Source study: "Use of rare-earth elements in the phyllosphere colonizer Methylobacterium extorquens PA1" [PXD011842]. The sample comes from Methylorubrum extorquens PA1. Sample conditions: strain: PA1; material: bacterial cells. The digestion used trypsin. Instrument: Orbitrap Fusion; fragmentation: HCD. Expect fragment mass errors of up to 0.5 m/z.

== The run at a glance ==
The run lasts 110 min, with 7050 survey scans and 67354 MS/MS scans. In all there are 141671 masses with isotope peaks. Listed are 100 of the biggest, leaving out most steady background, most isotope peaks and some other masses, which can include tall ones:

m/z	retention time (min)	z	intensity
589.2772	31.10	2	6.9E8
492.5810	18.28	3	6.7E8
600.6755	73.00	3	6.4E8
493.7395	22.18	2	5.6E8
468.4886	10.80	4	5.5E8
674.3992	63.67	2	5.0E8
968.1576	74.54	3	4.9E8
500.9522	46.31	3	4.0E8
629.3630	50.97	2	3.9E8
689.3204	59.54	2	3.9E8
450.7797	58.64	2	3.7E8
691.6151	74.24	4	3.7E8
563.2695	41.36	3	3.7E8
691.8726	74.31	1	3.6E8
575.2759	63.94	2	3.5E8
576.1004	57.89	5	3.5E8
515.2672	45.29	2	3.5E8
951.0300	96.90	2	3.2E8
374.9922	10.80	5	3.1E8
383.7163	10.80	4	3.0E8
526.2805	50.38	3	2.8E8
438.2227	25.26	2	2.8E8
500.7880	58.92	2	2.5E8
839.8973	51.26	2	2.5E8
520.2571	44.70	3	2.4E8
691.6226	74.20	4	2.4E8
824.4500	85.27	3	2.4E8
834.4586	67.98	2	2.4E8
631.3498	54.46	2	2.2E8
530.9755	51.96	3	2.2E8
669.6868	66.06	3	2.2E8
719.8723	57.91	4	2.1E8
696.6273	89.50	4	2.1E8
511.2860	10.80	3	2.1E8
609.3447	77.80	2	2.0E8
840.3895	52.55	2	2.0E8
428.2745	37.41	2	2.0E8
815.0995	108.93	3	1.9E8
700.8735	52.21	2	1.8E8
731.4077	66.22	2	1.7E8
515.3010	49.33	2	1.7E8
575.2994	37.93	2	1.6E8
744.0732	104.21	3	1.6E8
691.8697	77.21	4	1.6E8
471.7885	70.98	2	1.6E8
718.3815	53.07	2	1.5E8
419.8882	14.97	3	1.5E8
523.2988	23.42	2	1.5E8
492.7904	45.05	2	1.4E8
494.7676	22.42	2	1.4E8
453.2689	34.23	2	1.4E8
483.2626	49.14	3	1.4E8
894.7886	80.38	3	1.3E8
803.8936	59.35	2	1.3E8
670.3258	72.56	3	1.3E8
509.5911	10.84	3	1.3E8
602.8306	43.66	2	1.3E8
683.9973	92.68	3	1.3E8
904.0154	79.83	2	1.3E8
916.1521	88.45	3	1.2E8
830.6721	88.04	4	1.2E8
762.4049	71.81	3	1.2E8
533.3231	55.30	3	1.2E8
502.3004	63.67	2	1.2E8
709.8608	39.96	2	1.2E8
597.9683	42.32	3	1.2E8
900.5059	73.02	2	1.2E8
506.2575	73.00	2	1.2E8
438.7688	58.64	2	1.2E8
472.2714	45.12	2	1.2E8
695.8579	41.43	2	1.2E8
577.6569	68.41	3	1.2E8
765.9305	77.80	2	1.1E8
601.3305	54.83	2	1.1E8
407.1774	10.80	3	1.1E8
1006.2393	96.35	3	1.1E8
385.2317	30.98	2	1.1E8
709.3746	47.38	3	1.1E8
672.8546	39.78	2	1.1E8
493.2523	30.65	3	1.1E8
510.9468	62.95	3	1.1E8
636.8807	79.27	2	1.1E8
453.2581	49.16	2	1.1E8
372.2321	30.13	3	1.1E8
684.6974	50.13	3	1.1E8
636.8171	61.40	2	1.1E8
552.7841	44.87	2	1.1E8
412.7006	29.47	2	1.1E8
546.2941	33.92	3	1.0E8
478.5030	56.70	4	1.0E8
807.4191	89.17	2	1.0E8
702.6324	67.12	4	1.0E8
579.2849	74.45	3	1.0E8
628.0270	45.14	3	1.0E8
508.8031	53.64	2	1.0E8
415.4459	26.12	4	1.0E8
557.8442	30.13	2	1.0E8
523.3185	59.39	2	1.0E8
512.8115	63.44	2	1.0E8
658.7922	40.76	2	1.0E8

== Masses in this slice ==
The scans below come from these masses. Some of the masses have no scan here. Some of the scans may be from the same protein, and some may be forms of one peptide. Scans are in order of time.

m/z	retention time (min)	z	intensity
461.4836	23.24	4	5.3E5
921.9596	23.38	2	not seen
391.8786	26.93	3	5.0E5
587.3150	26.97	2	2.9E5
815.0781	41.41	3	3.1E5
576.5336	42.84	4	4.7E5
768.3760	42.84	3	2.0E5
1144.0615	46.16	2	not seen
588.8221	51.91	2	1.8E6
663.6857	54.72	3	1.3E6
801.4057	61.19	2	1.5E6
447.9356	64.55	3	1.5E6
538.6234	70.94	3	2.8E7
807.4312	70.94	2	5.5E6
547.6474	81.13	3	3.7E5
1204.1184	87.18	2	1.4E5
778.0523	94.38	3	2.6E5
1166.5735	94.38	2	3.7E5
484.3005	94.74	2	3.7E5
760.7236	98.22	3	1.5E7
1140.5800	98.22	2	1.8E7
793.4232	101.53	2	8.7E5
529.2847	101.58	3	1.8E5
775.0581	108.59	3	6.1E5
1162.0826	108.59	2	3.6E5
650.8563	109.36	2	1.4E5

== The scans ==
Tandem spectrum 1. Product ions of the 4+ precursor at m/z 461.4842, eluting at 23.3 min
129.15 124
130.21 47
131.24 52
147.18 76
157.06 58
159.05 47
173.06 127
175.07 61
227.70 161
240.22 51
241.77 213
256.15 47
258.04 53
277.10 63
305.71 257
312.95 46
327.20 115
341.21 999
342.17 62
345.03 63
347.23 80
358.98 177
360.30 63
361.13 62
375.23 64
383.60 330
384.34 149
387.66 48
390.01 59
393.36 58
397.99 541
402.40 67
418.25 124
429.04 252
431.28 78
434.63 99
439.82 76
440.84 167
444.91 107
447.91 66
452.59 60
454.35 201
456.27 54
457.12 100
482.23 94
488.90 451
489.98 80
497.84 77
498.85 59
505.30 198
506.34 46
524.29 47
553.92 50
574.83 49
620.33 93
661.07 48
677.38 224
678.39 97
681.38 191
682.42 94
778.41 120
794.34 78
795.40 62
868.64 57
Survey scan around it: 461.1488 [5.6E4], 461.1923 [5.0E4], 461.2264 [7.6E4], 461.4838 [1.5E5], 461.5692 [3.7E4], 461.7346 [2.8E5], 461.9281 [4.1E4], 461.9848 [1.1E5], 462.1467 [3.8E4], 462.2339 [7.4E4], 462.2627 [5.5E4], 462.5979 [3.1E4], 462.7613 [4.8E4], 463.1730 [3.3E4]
Proposed peptide: RMGHAGAIISATGDSAAEK
Assignment confidence: 0.99
From: Succinate--CoA ligase [ADP-forming] subunit alpha (mtkB, A0A1S1P988, Methylorubrum extorquens)
Annotated peaks: 147.18 = y1; 347.23 = y3; 418.25 = y4; 505.30 = y5; 620.33 = y6; 677.38 = y7; 778.41 = y8; 173.06 = b3²⁺; 482.23 = b4; 241.77 = b4²⁺; 305.71 = b6²⁺; 341.21 = b7²⁺; 397.99 = b8²⁺; 454.35 = b9²⁺; 497.84 = b10²⁺; 327.20 = b3-H2O; 488.90 = b10-H2O²⁺; 129.15 = a1 or y1-H2O; 681.38 = b7 or y15²⁺; 457.12 = precursor-H2O⁴⁺; 506.34 = y5 M+1; 678.39 = y7 M+1

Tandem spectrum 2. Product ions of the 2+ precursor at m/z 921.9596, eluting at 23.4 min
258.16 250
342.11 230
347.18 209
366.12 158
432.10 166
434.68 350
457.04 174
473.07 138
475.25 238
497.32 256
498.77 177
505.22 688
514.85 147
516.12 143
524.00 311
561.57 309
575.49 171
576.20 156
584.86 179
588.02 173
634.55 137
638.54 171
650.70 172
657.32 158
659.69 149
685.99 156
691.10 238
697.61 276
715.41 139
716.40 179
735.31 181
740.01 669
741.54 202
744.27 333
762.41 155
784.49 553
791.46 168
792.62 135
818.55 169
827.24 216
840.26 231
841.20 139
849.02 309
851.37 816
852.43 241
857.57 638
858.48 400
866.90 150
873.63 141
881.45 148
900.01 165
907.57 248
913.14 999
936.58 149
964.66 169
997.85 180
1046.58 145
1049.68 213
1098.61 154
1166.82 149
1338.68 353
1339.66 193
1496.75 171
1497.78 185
Proposed peptide: RMGHAGAIISATGDSAAEK
Assignment confidence: 0.90
From: Succinate--CoA ligase [ADP-forming] subunit alpha (mtkB, A0A1S1P988, Methylorubrum extorquens)
Annotated peaks: 347.18 = y3; 505.22 = y5; 936.58 = y10; 1049.68 = y11; 907.57 = b9; 1338.68 = b14; 1496.75 = b16; 784.49 = b17²⁺; 258.16 = y2-H2O; 849.02 = b18²⁺ or y9; 913.14 = precursor-H2O²⁺; 1339.66 = b14 M+1; 1497.78 = b16 M+1

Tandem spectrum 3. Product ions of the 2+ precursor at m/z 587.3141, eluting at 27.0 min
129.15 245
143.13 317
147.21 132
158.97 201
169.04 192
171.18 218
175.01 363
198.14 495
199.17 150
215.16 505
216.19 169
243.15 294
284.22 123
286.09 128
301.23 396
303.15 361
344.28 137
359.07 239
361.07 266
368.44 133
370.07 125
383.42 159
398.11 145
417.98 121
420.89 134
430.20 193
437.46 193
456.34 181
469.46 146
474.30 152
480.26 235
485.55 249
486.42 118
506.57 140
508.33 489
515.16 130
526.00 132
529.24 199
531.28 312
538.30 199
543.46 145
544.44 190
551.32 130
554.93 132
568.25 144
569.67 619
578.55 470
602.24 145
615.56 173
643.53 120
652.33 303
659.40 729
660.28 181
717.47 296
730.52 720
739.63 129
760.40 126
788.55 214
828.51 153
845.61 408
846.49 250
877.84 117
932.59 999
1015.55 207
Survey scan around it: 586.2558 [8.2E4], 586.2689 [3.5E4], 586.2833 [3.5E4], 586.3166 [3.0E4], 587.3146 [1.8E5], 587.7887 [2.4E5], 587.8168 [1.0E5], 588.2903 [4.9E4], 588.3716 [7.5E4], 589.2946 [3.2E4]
Proposed peptide: GTGLDAAGLDRK
Assignment confidence: 0.99
From: Nicotinate-nucleotide--dimethylbenzimidazole phosphoribosyltransferase (cobT, A0A1S1NZ00, Methylorubrum extorquens)
Annotated peaks: 147.21 = y1; 303.15 = y2; 531.28 = y4; 659.40 = y6; 730.52 = y7; 845.61 = y8; 1015.55 = y10; 508.33 = y10²⁺; 158.97 = b2; 515.16 = b6; 129.15 = y1-H2O; 198.14 = b3-H2O; 568.25 = b7-H2O; 301.23 = a4; 578.55 = precursor-H2O²⁺; 660.28 = y6 M+1; 846.49 = y8 M+1

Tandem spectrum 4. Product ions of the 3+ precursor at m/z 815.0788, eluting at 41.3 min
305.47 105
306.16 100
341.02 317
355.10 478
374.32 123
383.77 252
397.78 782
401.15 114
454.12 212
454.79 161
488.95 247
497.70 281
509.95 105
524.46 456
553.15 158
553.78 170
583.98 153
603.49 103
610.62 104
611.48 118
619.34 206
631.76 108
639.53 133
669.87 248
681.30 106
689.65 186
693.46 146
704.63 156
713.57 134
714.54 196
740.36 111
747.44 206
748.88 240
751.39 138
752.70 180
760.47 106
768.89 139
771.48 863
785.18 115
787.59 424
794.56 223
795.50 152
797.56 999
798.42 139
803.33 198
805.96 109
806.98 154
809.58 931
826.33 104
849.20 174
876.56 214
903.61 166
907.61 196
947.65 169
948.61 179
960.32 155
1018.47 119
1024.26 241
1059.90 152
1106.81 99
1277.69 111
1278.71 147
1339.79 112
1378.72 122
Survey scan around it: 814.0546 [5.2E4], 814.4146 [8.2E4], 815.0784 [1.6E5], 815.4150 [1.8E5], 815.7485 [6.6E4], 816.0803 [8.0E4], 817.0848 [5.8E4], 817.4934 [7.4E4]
Against scan 1, this peptide measures about 600.31 Da heavier. The peaks in common include that scan's b7²⁺ and b8²⁺. Moved by the same mass: that scan's y1 to 747.44 (y6 here), y3 to 947.65 (y8 here), y4 to 1018.47 (y9 here), y7 to 1277.69 (y12 here), y8 to 1378.72 (y13 here).
Proposed peptide: RMGHAGAIISATGDSAAEKAEIMR
Assignment confidence: 0.99
From: Succinate--CoA ligase [ADP-forming] subunit alpha (mtkB, A0A1S1P988, Methylorubrum extorquens)
Annotated peaks: 306.16 = y2; 619.34 = y5; 747.44 = y6; 374.32 = y6²⁺; 876.56 = y7; 947.65 = y8; 1018.47 = y9; 509.95 = y9²⁺; 1277.69 = y12; 639.53 = y12²⁺; 1378.72 = y13; 768.89 = y15²⁺; 341.02 = b7²⁺; 794.56 = b8; 397.78 = b8²⁺; 907.61 = b9; 583.98 = b12²⁺; 748.88 = b16²⁺; 849.20 = b18²⁺; 948.61 = b20²⁺; 704.63 = b15-H2O²⁺; 713.57 = b15²⁺ or b22³⁺

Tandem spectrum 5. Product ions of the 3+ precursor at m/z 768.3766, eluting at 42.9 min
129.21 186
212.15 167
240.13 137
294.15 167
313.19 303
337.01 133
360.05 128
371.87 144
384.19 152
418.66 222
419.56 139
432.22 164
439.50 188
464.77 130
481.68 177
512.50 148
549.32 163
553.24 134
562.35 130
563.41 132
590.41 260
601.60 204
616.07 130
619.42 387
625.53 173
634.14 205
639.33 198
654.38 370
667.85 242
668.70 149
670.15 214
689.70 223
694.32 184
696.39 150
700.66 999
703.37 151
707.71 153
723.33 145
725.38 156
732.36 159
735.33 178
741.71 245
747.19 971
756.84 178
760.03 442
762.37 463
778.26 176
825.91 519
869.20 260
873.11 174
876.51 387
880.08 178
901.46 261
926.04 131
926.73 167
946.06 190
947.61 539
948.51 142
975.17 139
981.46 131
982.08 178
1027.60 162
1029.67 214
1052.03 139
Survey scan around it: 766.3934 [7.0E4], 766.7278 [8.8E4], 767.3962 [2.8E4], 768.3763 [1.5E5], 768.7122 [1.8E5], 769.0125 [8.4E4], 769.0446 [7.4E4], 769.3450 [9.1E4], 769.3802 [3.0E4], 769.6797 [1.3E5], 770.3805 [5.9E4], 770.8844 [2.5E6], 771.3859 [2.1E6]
Against scan 4, the neutral mass is about 140.11 Da lighter. Shared peaks include that scan's y5, y7, y8 and y12²⁺. Shifted by that mass: that scan's b8 to 654.38 (b7 here).
Proposed peptide: M(+15.99)GHAGAIISATGDSAAEKAEIMR
Assignment confidence: 0.99
From: Succinate--CoA ligase [ADP-forming] subunit alpha (mtkB, A0A1S1P988, Methylorubrum extorquens)
Annotated peaks: 619.42 = y5; 876.51 = y7; 947.61 = y8; 639.33 = y12²⁺; 725.38 = y14²⁺; 946.06 = y19²⁺; 700.66 = y21³⁺; 654.38 = b7; 760.03 = y15-H2O²⁺; 762.37 = precursor-H2O³⁺; 948.51 = y8 M+1

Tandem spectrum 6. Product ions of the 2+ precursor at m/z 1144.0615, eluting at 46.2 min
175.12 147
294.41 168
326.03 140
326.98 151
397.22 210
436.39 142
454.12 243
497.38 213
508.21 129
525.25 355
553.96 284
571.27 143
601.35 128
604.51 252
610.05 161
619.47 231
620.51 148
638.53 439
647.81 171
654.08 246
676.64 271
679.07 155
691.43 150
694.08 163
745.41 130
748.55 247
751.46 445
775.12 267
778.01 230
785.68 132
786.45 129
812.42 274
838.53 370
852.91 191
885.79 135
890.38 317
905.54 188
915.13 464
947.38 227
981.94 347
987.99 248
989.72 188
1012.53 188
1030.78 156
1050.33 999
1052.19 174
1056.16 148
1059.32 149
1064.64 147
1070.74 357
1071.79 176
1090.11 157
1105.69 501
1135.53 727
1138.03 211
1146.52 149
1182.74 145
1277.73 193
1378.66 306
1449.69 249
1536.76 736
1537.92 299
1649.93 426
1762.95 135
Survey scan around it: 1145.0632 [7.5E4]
Relative to scan 5, the neutral mass is about 16.00 Da lighter. Recurring here: scan 5's y5 and y8. Moved by the same mass: scan 5's b7 to 638.53.
Proposed peptide: MGHAGAIISATGDSAAEKAEIMR
Assignment confidence: 0.99
From: Succinate--CoA ligase [ADP-forming] subunit alpha (mtkB, A0A1S1P988, Methylorubrum extorquens)
Annotated peaks: 175.12 = y1; 619.47 = y5; 947.38 = y8; 1105.69 = y10; 1277.73 = y12; 1378.66 = y13; 1449.69 = y14; 1536.76 = y15; 1649.93 = y16; 1762.95 = y17; 981.94 = y20²⁺; 1050.33 = y21²⁺; 326.03 = b3; 397.22 = b4; 454.12 = b5; 525.25 = b6; 638.53 = b7; 751.46 = b8; 838.53 = b9; 1182.74 = b13; 601.35 = y5-H2O; 436.39 = b5-H2O; 497.38 = a6; 1135.53 = precursor-H2O²⁺; 1537.92 = y15 M+1

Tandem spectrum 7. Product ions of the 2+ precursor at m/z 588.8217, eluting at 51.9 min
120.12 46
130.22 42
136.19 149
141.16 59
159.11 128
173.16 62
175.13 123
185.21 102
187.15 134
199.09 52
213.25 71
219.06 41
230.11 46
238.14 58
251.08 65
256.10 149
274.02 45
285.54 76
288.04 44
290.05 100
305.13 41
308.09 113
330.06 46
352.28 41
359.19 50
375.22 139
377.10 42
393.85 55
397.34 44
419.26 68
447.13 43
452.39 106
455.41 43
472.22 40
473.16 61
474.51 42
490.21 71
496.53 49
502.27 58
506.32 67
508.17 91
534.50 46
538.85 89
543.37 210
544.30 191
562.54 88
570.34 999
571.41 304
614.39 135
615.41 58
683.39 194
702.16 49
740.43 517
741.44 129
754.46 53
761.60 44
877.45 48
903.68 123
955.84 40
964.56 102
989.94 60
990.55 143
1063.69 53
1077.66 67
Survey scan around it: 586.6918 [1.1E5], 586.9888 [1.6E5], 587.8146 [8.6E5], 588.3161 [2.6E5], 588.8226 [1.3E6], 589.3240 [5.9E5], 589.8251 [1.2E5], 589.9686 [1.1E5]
Proposed peptide: VSSYGLPNALR
Assignment confidence: 0.99
From: Histidinol-phosphate aminotransferase (hisC, A0AAX3WN90, Methylorubrum extorquens)
Annotated peaks: 175.13 = y1; 359.19 = y3; 473.16 = y4; 570.34 = y5; 683.39 = y6; 740.43 = y7; 903.68 = y8; 452.39 = y8²⁺; 990.55 = y9; 1077.66 = y10; 187.15 = b2; 274.02 = b3; 256.10 = b3-H2O; 419.26 = b4-H2O; 159.11 = a2; 136.19 = immonium Y; 571.41 = y5 M+1; 741.44 = y7 M+1

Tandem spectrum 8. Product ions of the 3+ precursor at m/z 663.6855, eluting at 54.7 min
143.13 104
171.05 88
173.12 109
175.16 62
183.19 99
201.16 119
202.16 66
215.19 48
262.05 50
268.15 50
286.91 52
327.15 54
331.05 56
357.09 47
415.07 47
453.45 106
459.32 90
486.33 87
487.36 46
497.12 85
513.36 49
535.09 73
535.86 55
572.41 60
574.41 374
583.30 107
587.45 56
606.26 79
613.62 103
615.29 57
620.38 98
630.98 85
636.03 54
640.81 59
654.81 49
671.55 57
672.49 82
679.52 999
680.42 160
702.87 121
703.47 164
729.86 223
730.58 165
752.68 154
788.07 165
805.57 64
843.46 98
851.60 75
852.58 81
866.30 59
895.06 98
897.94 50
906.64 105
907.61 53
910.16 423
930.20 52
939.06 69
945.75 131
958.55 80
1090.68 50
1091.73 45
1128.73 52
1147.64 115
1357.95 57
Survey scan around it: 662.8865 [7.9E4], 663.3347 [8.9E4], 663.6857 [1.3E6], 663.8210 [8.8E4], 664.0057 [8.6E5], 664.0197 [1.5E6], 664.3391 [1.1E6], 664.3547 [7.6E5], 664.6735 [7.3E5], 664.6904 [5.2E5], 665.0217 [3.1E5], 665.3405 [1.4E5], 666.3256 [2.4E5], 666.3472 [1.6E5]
Proposed peptide: LSSNETPLGPSPHAIEALR
Assignment confidence: 0.99
From: Histidinol-phosphate aminotransferase (hisC, A0AAX3WN90, Methylorubrum extorquens)
Annotated peaks: 175.16 = y1; 672.49 = y6; 906.64 = y8; 497.12 = y9²⁺; 1090.68 = y10; 1147.64 = y11; 574.41 = y11²⁺; 630.98 = y12²⁺; 1357.95 = y13; 679.52 = y13²⁺; 453.45 = y13³⁺; 729.86 = y14²⁺; 895.06 = y17²⁺; 201.16 = b2; 583.30 = y5-H2O; 183.19 = b2-H2O; 513.36 = b5-H2O; 615.29 = b6-NH3; 173.12 = a2; 907.61 = y8 M+1

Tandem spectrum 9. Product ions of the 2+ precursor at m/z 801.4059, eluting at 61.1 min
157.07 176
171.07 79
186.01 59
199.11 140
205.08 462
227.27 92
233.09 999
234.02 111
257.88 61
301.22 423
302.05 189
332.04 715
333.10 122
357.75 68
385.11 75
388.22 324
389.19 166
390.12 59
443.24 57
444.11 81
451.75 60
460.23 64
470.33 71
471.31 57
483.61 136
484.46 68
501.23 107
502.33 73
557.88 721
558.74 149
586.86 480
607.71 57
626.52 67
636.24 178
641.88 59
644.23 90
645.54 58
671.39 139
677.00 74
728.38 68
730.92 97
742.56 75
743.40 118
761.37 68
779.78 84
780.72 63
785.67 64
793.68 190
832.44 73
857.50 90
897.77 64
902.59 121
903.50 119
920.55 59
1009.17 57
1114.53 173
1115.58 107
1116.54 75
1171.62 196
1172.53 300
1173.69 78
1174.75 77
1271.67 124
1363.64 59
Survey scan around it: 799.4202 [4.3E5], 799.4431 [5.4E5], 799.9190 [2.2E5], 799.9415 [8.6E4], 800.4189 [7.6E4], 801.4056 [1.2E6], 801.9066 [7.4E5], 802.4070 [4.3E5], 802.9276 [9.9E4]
Proposed peptide: TMVVGPN(+0.98)C(+57.02)AGIISPGK
Assignment confidence: 0.95
From: Succinate--CoA ligase [ADP-forming] subunit alpha (mtkB, A0A1S1P988, Methylorubrum extorquens)
Annotated peaks: 301.22 = y3; 388.22 = y4; 501.23 = y5; 671.39 = y7; 902.59 = y9; 451.75 = y9²⁺; 1114.53 = y11; 557.88 = y11²⁺; 1171.62 = y12; 233.09 = b2; 332.04 = b3; 470.33 = b5-H2O; 205.08 = a2; 460.23 = a5; 832.44 = a8; 1115.58 = y11 M+1

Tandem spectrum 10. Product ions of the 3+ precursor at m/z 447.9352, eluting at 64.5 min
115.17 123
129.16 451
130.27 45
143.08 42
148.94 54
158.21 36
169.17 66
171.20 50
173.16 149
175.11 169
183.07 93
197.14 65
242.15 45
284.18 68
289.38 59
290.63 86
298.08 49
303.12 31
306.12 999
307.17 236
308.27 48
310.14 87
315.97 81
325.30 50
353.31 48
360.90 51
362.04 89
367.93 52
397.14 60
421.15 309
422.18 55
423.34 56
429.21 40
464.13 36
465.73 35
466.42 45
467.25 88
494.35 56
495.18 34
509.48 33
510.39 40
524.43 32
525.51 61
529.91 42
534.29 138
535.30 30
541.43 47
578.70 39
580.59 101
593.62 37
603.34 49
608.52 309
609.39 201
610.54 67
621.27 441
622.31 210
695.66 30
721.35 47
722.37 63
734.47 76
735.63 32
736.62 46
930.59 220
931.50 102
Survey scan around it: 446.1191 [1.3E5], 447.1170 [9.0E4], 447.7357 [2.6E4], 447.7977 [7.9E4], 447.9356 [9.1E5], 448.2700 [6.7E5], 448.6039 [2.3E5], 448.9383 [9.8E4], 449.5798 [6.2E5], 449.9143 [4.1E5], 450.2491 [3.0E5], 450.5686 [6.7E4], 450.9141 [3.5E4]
Proposed peptide: LGLKPVLSLDMR
Assignment confidence: 0.99
From: Nicotinate-nucleotide--dimethylbenzimidazole phosphoribosyltransferase (cobT, A0A1S1NZ00, Methylorubrum extorquens)
Annotated peaks: 175.11 = y1; 306.12 = y2; 421.15 = y3; 534.29 = y4; 621.27 = y5; 734.47 = y6; 367.93 = y6²⁺; 930.59 = y8; 465.73 = y8²⁺; 529.91 = y9²⁺; 171.20 = b2; 284.18 = b3; 509.48 = b5; 608.52 = b6; 603.34 = y5-H2O; 143.08 = a2; 422.18 = y3 M+1; 535.30 = y4 M+1; 622.31 = y5 M+1; 735.63 = y6 M+1; 931.50 = y8 M+1

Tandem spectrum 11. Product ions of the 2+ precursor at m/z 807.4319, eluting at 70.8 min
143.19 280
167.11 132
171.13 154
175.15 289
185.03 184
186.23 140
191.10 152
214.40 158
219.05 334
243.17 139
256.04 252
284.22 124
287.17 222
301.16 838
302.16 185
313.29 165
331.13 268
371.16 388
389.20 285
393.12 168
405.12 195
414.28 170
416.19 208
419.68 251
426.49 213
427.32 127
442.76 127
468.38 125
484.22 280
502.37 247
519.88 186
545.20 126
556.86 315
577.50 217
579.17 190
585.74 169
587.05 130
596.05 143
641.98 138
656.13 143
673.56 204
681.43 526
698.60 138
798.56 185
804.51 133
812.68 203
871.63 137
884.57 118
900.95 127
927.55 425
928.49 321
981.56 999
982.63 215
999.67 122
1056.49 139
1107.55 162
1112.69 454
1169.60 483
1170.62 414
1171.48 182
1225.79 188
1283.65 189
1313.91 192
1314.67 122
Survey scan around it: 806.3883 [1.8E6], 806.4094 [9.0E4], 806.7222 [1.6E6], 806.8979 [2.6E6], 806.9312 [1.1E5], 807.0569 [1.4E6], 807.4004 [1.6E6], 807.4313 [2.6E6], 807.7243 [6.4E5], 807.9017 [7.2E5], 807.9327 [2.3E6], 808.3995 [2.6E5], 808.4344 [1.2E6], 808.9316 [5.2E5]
Proposed peptide: SMLGIMPGHIYLPGK
Assignment confidence: 0.99
From: Succinate--CoA ligase [ADP-forming] subunit alpha (mtkB, A0A1S1P988, Methylorubrum extorquens)
Annotated peaks: 301.16 = y3; 414.28 = y4; 884.57 = y8; 442.76 = y8²⁺; 981.56 = y9; 1112.69 = y10; 556.86 = y10²⁺; 1225.79 = y11; 641.98 = y12²⁺; 698.60 = y13²⁺; 219.05 = b2; 389.20 = b4; 502.37 = b5; 284.22 = y3-NH3; 371.16 = b4-H2O; 484.22 = b5-H2O; 191.10 = a2; 798.56 = precursor-H2O²⁺; 982.63 = y9 M+1

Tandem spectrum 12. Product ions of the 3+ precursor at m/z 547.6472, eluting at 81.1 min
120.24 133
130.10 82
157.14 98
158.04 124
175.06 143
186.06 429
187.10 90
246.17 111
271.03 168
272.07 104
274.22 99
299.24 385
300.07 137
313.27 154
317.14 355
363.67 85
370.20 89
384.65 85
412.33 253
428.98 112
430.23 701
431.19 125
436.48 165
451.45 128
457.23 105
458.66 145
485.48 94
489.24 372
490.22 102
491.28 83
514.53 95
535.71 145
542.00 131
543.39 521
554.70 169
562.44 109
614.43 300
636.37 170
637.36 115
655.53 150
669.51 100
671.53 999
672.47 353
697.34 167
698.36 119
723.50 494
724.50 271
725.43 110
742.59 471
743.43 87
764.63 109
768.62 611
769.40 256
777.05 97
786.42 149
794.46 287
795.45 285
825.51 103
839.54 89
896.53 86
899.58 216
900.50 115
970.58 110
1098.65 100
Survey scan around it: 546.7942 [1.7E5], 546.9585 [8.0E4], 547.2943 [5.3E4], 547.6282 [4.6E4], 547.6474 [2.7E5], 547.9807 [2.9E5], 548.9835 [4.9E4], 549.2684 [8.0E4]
Proposed peptide: LGGREIAAMAGAILAAR
Assignment confidence: 0.99
From: Nicotinate-nucleotide--dimethylbenzimidazole phosphoribosyltransferase (cobT, A0A1S1NZ00, Methylorubrum extorquens)
Annotated peaks: 175.06 = y1; 246.17 = y2; 317.14 = y3; 430.23 = y4; 543.39 = y5; 614.43 = y6; 671.53 = y7; 742.59 = y8; 764.63 = y16²⁺; 697.34 = b7; 768.62 = b8; 384.65 = b8²⁺; 899.58 = b9; 970.58 = b10; 514.53 = b11²⁺; 1098.65 = b12; 157.14 = y1-H2O; 158.04 = y1-NH3; 299.24 = y3-H2O; 412.33 = y4-H2O; 542.00 = precursor-H2O³⁺; 431.19 = y4 M+1; 672.47 = y7 M+1; 743.43 = y8 M+1; 900.50 = b9 M+1

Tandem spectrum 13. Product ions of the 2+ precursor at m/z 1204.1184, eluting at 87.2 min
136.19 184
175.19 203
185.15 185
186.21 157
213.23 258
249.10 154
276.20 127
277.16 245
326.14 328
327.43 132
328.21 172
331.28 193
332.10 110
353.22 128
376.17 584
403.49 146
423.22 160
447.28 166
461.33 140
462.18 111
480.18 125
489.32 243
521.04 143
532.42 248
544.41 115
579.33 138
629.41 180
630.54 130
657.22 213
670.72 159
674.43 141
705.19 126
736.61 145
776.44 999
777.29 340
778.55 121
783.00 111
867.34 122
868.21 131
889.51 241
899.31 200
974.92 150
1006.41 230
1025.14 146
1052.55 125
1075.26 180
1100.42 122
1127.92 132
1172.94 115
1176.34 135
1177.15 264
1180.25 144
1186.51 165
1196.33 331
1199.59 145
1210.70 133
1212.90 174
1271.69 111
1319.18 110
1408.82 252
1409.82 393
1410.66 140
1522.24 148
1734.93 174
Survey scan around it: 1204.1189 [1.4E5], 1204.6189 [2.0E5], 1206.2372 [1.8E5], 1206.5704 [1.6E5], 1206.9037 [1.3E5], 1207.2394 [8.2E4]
Proposed peptide: IVYLANPNNPTGTYLPFEEVR
Assignment confidence: 0.99
From: Histidinol-phosphate aminotransferase (hisC, A0AAX3WN90, Methylorubrum extorquens)
Annotated peaks: 175.19 = y1; 776.44 = y6; 889.51 = y7; 1052.55 = y8; 1210.70 = y10; 1408.82 = y12; 705.19 = y12²⁺; 213.23 = b2; 376.17 = b3; 489.32 = b4; 674.43 = b6; 185.15 = a2; 461.33 = a4; 532.42 = y4 or a5; 136.19 = immonium Y; 777.29 = y6 M+1

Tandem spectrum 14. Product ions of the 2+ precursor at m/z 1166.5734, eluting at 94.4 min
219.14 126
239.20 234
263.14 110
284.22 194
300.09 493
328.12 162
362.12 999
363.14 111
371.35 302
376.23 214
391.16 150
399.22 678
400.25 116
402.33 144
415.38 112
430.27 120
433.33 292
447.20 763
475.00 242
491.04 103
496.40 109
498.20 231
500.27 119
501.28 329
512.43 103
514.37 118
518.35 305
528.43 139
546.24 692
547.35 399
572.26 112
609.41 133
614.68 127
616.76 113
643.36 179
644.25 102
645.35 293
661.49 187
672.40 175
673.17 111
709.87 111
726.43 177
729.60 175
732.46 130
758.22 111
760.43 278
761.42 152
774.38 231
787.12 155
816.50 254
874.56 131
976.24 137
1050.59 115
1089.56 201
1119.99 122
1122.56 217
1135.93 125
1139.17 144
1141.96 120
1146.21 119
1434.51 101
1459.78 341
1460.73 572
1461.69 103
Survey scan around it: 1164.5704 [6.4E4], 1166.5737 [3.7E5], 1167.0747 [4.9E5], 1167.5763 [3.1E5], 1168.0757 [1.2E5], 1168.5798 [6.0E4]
Proposed peptide: VFDLAVDLPTGDIC(+57.02)SGPALDEK
Assignment confidence: 0.99
From: Nicotinate-nucleotide--dimethylbenzimidazole phosphoribosyltransferase (cobT, A0A1S1NZ00, Methylorubrum extorquens)
Annotated peaks: 391.16 = y3; 672.40 = y6; 729.60 = y7; 816.50 = y8; 976.24 = y9; 1089.56 = y10; 1459.78 = y14; 787.12 = y15²⁺; 362.12 = b3; 546.24 = b5; 645.35 = b6; 760.43 = b7; 528.43 = b5-H2O; 219.14 = a2; 447.20 = a4; 518.35 = a5; 732.46 = a7; 363.14 = b3 M+1; 761.42 = b7 M+1

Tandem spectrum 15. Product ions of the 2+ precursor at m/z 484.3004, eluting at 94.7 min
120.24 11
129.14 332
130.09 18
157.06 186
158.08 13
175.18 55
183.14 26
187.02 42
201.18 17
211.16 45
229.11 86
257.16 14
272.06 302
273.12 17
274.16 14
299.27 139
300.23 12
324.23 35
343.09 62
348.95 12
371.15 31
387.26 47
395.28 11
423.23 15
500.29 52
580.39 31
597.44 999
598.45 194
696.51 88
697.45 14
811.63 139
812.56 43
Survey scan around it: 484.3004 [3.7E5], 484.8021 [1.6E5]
Proposed peptide: ALLAIDVPR
Assignment confidence: 0.45
From: Uncharacterized protein (TK0001_0468, A0A2N9AIS6, Methylorubrum extorquens), if the peptide is right
Annotated peaks: 175.18 = y1; 272.06 = y2; 371.15 = y3; 597.44 = b6; 696.51 = b7; 580.39 = b6-NH3; 157.06 = a2 or y1-H2O; 598.45 = b6 M+1; 697.45 = b7 M+1

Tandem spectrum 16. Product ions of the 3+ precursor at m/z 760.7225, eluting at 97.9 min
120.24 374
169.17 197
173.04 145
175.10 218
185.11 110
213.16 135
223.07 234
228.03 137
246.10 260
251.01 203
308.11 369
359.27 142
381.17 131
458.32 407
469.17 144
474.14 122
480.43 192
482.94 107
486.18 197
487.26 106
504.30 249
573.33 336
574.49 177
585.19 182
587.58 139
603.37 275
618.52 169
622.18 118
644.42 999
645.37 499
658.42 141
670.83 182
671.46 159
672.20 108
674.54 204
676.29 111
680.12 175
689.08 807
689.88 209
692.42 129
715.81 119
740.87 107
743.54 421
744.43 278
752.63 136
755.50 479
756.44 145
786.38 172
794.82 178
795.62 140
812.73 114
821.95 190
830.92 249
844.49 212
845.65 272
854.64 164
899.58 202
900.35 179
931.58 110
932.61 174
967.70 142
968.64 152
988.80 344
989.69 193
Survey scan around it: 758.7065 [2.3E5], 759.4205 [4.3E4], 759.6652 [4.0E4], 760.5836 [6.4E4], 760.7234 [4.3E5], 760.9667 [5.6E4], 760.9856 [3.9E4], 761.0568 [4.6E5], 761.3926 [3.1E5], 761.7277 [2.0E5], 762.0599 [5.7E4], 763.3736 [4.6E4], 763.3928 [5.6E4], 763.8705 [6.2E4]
Proposed peptide: SYGLTVAPDPGSFGSTVADVLAR
Assignment confidence: 0.99
From: Succinate--CoA ligase [ADP-forming] subunit alpha (mtkB, A0A1S1P988, Methylorubrum extorquens)
Annotated peaks: 175.10 = y1; 246.10 = y2; 359.27 = y3; 458.32 = y4; 573.33 = y5; 644.42 = y6; 743.54 = y7; 844.49 = y8; 931.58 = y9; 689.08 = y14²⁺; 794.82 = y16²⁺; 251.01 = b2; 308.11 = b3; 692.42 = b7; 854.64 = b18²⁺; 223.07 = a2; 120.24 = immonium F; 645.37 = y6 M+1

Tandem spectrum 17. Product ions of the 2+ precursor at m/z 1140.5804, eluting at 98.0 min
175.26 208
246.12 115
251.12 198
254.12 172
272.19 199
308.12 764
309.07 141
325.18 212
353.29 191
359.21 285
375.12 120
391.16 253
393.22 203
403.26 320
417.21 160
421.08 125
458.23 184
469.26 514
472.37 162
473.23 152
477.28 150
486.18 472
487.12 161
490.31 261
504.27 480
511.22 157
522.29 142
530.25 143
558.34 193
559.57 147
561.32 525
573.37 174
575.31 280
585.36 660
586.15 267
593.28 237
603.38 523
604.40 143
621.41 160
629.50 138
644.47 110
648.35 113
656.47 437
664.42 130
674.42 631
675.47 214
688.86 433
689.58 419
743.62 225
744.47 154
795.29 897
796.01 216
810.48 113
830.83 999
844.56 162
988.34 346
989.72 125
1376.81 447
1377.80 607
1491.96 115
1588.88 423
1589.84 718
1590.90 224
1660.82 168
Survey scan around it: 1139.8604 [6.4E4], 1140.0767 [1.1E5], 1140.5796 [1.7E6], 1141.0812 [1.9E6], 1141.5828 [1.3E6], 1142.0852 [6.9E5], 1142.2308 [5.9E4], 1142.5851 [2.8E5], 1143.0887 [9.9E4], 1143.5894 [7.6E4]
Same neutral mass as scan 16, at another charge and at about the same time. The peaks in common include scan 16's y3, y4, y5, y6, y7, y8, y14²⁺ and y16²⁺.
Proposed peptide: SYGLTVAPDPGSFGSTVADVLAR
Assignment confidence: 0.99
From: Succinate--CoA ligase [ADP-forming] subunit alpha (mtkB, A0A1S1P988, Methylorubrum extorquens)
Annotated peaks: 175.26 = y1; 246.12 = y2; 359.21 = y3; 458.23 = y4; 573.37 = y5; 644.47 = y6; 743.62 = y7; 844.56 = y8; 988.34 = y10; 1376.81 = y14; 688.86 = y14²⁺; 1491.96 = y15; 1588.88 = y16; 795.29 = y16²⁺; 830.83 = y17²⁺; 251.12 = b2; 308.12 = b3; 421.08 = b4; 522.29 = b5; 621.41 = b6; 403.26 = b4-H2O; 504.27 = b5-H2O; 603.38 = b6-H2O; 674.42 = b7-H2O; 393.22 = a4; 593.28 = a6; 664.42 = a7; 604.40 = b6-H2O M+1; 675.47 = b7-H2O M+1

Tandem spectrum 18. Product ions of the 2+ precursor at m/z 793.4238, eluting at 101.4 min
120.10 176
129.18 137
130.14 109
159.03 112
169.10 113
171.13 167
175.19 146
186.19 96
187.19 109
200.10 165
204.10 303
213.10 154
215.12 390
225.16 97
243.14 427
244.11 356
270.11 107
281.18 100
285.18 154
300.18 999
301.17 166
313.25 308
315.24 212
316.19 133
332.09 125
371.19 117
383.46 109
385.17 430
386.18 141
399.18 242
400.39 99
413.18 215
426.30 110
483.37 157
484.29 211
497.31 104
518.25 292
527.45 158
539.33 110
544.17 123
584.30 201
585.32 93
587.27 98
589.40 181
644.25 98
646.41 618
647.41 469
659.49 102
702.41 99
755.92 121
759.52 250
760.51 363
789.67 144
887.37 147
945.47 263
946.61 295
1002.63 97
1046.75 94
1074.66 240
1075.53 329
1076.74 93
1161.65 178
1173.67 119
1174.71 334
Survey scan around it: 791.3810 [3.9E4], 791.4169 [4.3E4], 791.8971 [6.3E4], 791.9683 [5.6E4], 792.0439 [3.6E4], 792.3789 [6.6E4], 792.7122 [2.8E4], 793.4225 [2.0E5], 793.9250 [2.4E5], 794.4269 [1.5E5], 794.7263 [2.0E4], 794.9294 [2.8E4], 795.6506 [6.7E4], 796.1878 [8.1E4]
Proposed peptide: LEGLVEWLGAWQGK
Assignment confidence: 0.99
From: Nicotinate-nucleotide--dimethylbenzimidazole phosphoribosyltransferase (cobT, A0A1S1NZ00, Methylorubrum extorquens)
Annotated peaks: 204.10 = y2; 332.09 = y3; 518.25 = y4; 589.40 = y5; 646.41 = y6; 759.52 = y7; 945.47 = y8; 1074.66 = y9; 1173.67 = y10; 243.14 = b2; 300.18 = b3; 413.18 = b4; 129.18 = y1-H2O; 186.19 = y2-H2O; 187.19 = y2-NH3; 225.16 = b2-H2O; 215.12 = a2; 385.17 = a4; 484.29 = a5; 159.03 = immonium W

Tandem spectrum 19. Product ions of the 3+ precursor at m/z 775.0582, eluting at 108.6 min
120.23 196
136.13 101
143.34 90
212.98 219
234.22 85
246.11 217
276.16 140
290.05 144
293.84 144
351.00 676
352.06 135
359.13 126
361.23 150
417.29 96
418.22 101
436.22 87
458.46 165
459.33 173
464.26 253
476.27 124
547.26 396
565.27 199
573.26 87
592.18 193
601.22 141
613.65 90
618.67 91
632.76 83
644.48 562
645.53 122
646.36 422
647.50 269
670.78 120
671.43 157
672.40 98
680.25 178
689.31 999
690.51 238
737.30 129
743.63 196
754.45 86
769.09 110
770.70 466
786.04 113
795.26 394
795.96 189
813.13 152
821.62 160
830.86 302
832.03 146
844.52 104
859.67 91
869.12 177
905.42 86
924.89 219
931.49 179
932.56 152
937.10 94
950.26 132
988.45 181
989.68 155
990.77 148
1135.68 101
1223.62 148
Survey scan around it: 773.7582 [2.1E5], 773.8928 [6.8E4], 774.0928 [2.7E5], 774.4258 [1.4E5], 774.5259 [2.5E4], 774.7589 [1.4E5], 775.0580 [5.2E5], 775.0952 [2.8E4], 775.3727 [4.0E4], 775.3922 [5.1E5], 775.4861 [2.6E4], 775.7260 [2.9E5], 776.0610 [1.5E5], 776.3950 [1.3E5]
Relative to scan 17, the neutral mass is about 43.01 Da heavier. Shared peaks include scan 17's y5, y6, y7, y8, y10, y14²⁺, y16²⁺ and y17²⁺. Moved by the same mass: scan 17's b3 to 351.00, b4 to 464.26, b5 to 565.27.
Proposed peptide: (+43.01)-SYGLTVAPDPGSFGSTVADVLAR
Assignment confidence: 0.90
From: Succinate--CoA ligase [ADP-forming] subunit alpha (mtkB, A0A1S1P988, Methylorubrum extorquens)
Annotated peaks: 246.11 = y2; 359.13 = y3; 458.46 = y4; 573.26 = y5; 644.48 = y6; 743.63 = y7; 844.52 = y8; 931.49 = y9; 988.45 = y10; 1135.68 = y11; 689.31 = y14²⁺; 795.26 = y16²⁺; 830.86 = y17²⁺; 351.00 = b3; 464.26 = b4; 565.27 = b5; 276.16 = b2-H2O; 547.26 = b5-H2O; 646.36 = b6-H2O; 769.09 = precursor-H2O³⁺; 120.23 = immonium F; 136.13 = immonium Y; 352.06 = b3 M+1; 645.53 = y6 M+1

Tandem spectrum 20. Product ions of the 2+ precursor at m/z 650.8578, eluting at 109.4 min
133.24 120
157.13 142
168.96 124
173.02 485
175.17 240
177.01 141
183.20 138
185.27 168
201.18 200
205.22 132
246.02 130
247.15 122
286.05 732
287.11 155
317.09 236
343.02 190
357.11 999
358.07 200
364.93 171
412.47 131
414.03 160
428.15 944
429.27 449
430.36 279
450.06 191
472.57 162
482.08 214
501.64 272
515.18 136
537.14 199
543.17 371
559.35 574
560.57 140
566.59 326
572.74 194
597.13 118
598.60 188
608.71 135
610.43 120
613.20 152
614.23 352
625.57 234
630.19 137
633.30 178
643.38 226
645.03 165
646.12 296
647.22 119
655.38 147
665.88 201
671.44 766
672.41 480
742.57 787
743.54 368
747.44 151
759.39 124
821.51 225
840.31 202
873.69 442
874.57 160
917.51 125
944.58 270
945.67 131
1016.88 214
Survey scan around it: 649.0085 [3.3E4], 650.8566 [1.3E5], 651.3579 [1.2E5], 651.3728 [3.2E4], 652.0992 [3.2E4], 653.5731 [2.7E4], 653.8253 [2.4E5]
Compared with scan 12, this peptide measures about 340.22 Da lighter. Recurring here: scan 12's y1, y2, y3, y5, y6, y7 and y8. Moved by the same mass: scan 12's b7 to 357.11 (b3 here), b8 to 428.15 (b4 here), b9 to 559.35 (b5 here), b10 to 630.19 (b6 here).
Proposed peptide: (+43.01)-EIAAMAGAILAAR
Assignment confidence: 0.90
From: Nicotinate-nucleotide--dimethylbenzimidazole phosphoribosyltransferase (cobT, A0A1S1NZ00, Methylorubrum extorquens)
Annotated peaks: 175.17 = y1; 246.02 = y2; 317.09 = y3; 543.17 = y5; 614.23 = y6; 671.44 = y7; 742.57 = y8; 873.69 = y9; 944.58 = y10; 173.02 = b1; 286.05 = b2; 357.11 = b3; 428.15 = b4; 559.35 = b5; 630.19 = b6; 157.13 = y1-H2O; 358.07 = b3 M+1; 743.54 = y8 M+1; 874.57 = y9 M+1; 945.67 = y10 M+1

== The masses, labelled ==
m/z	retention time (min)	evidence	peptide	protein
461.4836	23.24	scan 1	RMGHAGAIISATGDSAAEK	mtkB
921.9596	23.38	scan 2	RMGHAGAIISATGDSAAEK	mtkB
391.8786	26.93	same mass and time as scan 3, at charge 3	GTGLDAAGLDRK	cobT
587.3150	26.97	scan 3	GTGLDAAGLDRK	cobT
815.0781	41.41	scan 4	RMGHAGAIISATGDSAAEKAEIMR	mtkB
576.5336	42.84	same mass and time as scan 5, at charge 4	M(+15.99)GHAGAIISATGDSAAEKAEIMR	mtkB
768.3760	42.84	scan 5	M(+15.99)GHAGAIISATGDSAAEKAEIMR	mtkB
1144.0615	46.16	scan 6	MGHAGAIISATGDSAAEKAEIMR	mtkB
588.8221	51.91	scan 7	VSSYGLPNALR	hisC
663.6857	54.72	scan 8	LSSNETPLGPSPHAIEALR	hisC
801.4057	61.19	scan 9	TMVVGPN(+0.98)C(+57.02)AGIISPGK	mtkB
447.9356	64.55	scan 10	LGLKPVLSLDMR	cobT
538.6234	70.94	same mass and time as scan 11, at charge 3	SMLGIMPGHIYLPGK	mtkB
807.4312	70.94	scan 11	SMLGIMPGHIYLPGK	mtkB
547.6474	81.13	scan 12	LGGREIAAMAGAILAAR	cobT
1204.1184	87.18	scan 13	IVYLANPNNPTGTYLPFEEVR	hisC
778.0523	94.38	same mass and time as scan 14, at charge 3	VFDLAVDLPTGDIC(+57.02)SGPALDEK	cobT
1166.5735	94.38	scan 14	VFDLAVDLPTGDIC(+57.02)SGPALDEK	cobT
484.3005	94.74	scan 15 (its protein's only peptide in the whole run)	ALLAIDVPR (only a guess)	Uncharacterized protein (A0A2N9AIS6), if the peptide is right (rests on one peptide)
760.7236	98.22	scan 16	SYGLTVAPDPGSFGSTVADVLAR	mtkB
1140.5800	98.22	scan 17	SYGLTVAPDPGSFGSTVADVLAR	mtkB
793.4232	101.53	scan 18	LEGLVEWLGAWQGK	cobT
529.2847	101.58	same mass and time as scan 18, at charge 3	LEGLVEWLGAWQGK	cobT
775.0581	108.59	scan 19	(+43.01)-SYGLTVAPDPGSFGSTVADVLAR	mtkB
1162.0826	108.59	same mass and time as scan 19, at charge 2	(+43.01)-SYGLTVAPDPGSFGSTVADVLAR	mtkB
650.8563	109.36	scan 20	(+43.01)-EIAAMAGAILAAR	cobT

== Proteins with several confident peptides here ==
- Scans 1, 2, 4, 5, 6, 9, 11, 16, 17 and 19: 6 peptides of Succinate--CoA ligase [ADP-forming] subunit alpha (mtkB, A0A1S1P988, Methylorubrum extorquens). These scans cover residues 121-151 and 248-294 of its 296 residues.
- Scans 3, 10, 12, 14, 18 and 20: 6 peptides of Nicotinate-nucleotide--dimethylbenzimidazole phosphoribosyltransferase (cobT, A0A1S1NZ00, Methylorubrum extorquens). These scans cover residues 50-63, 122-143, 195-206, 231-247 and 296-307 of its 345 residues.
- Scans 7, 8 and 13: 3 peptides of Histidinol-phosphate aminotransferase (hisC, A0AAX3WN90, Methylorubrum extorquens). These scans cover residues 38-56, 158-178 and 337-347 of its 372 residues.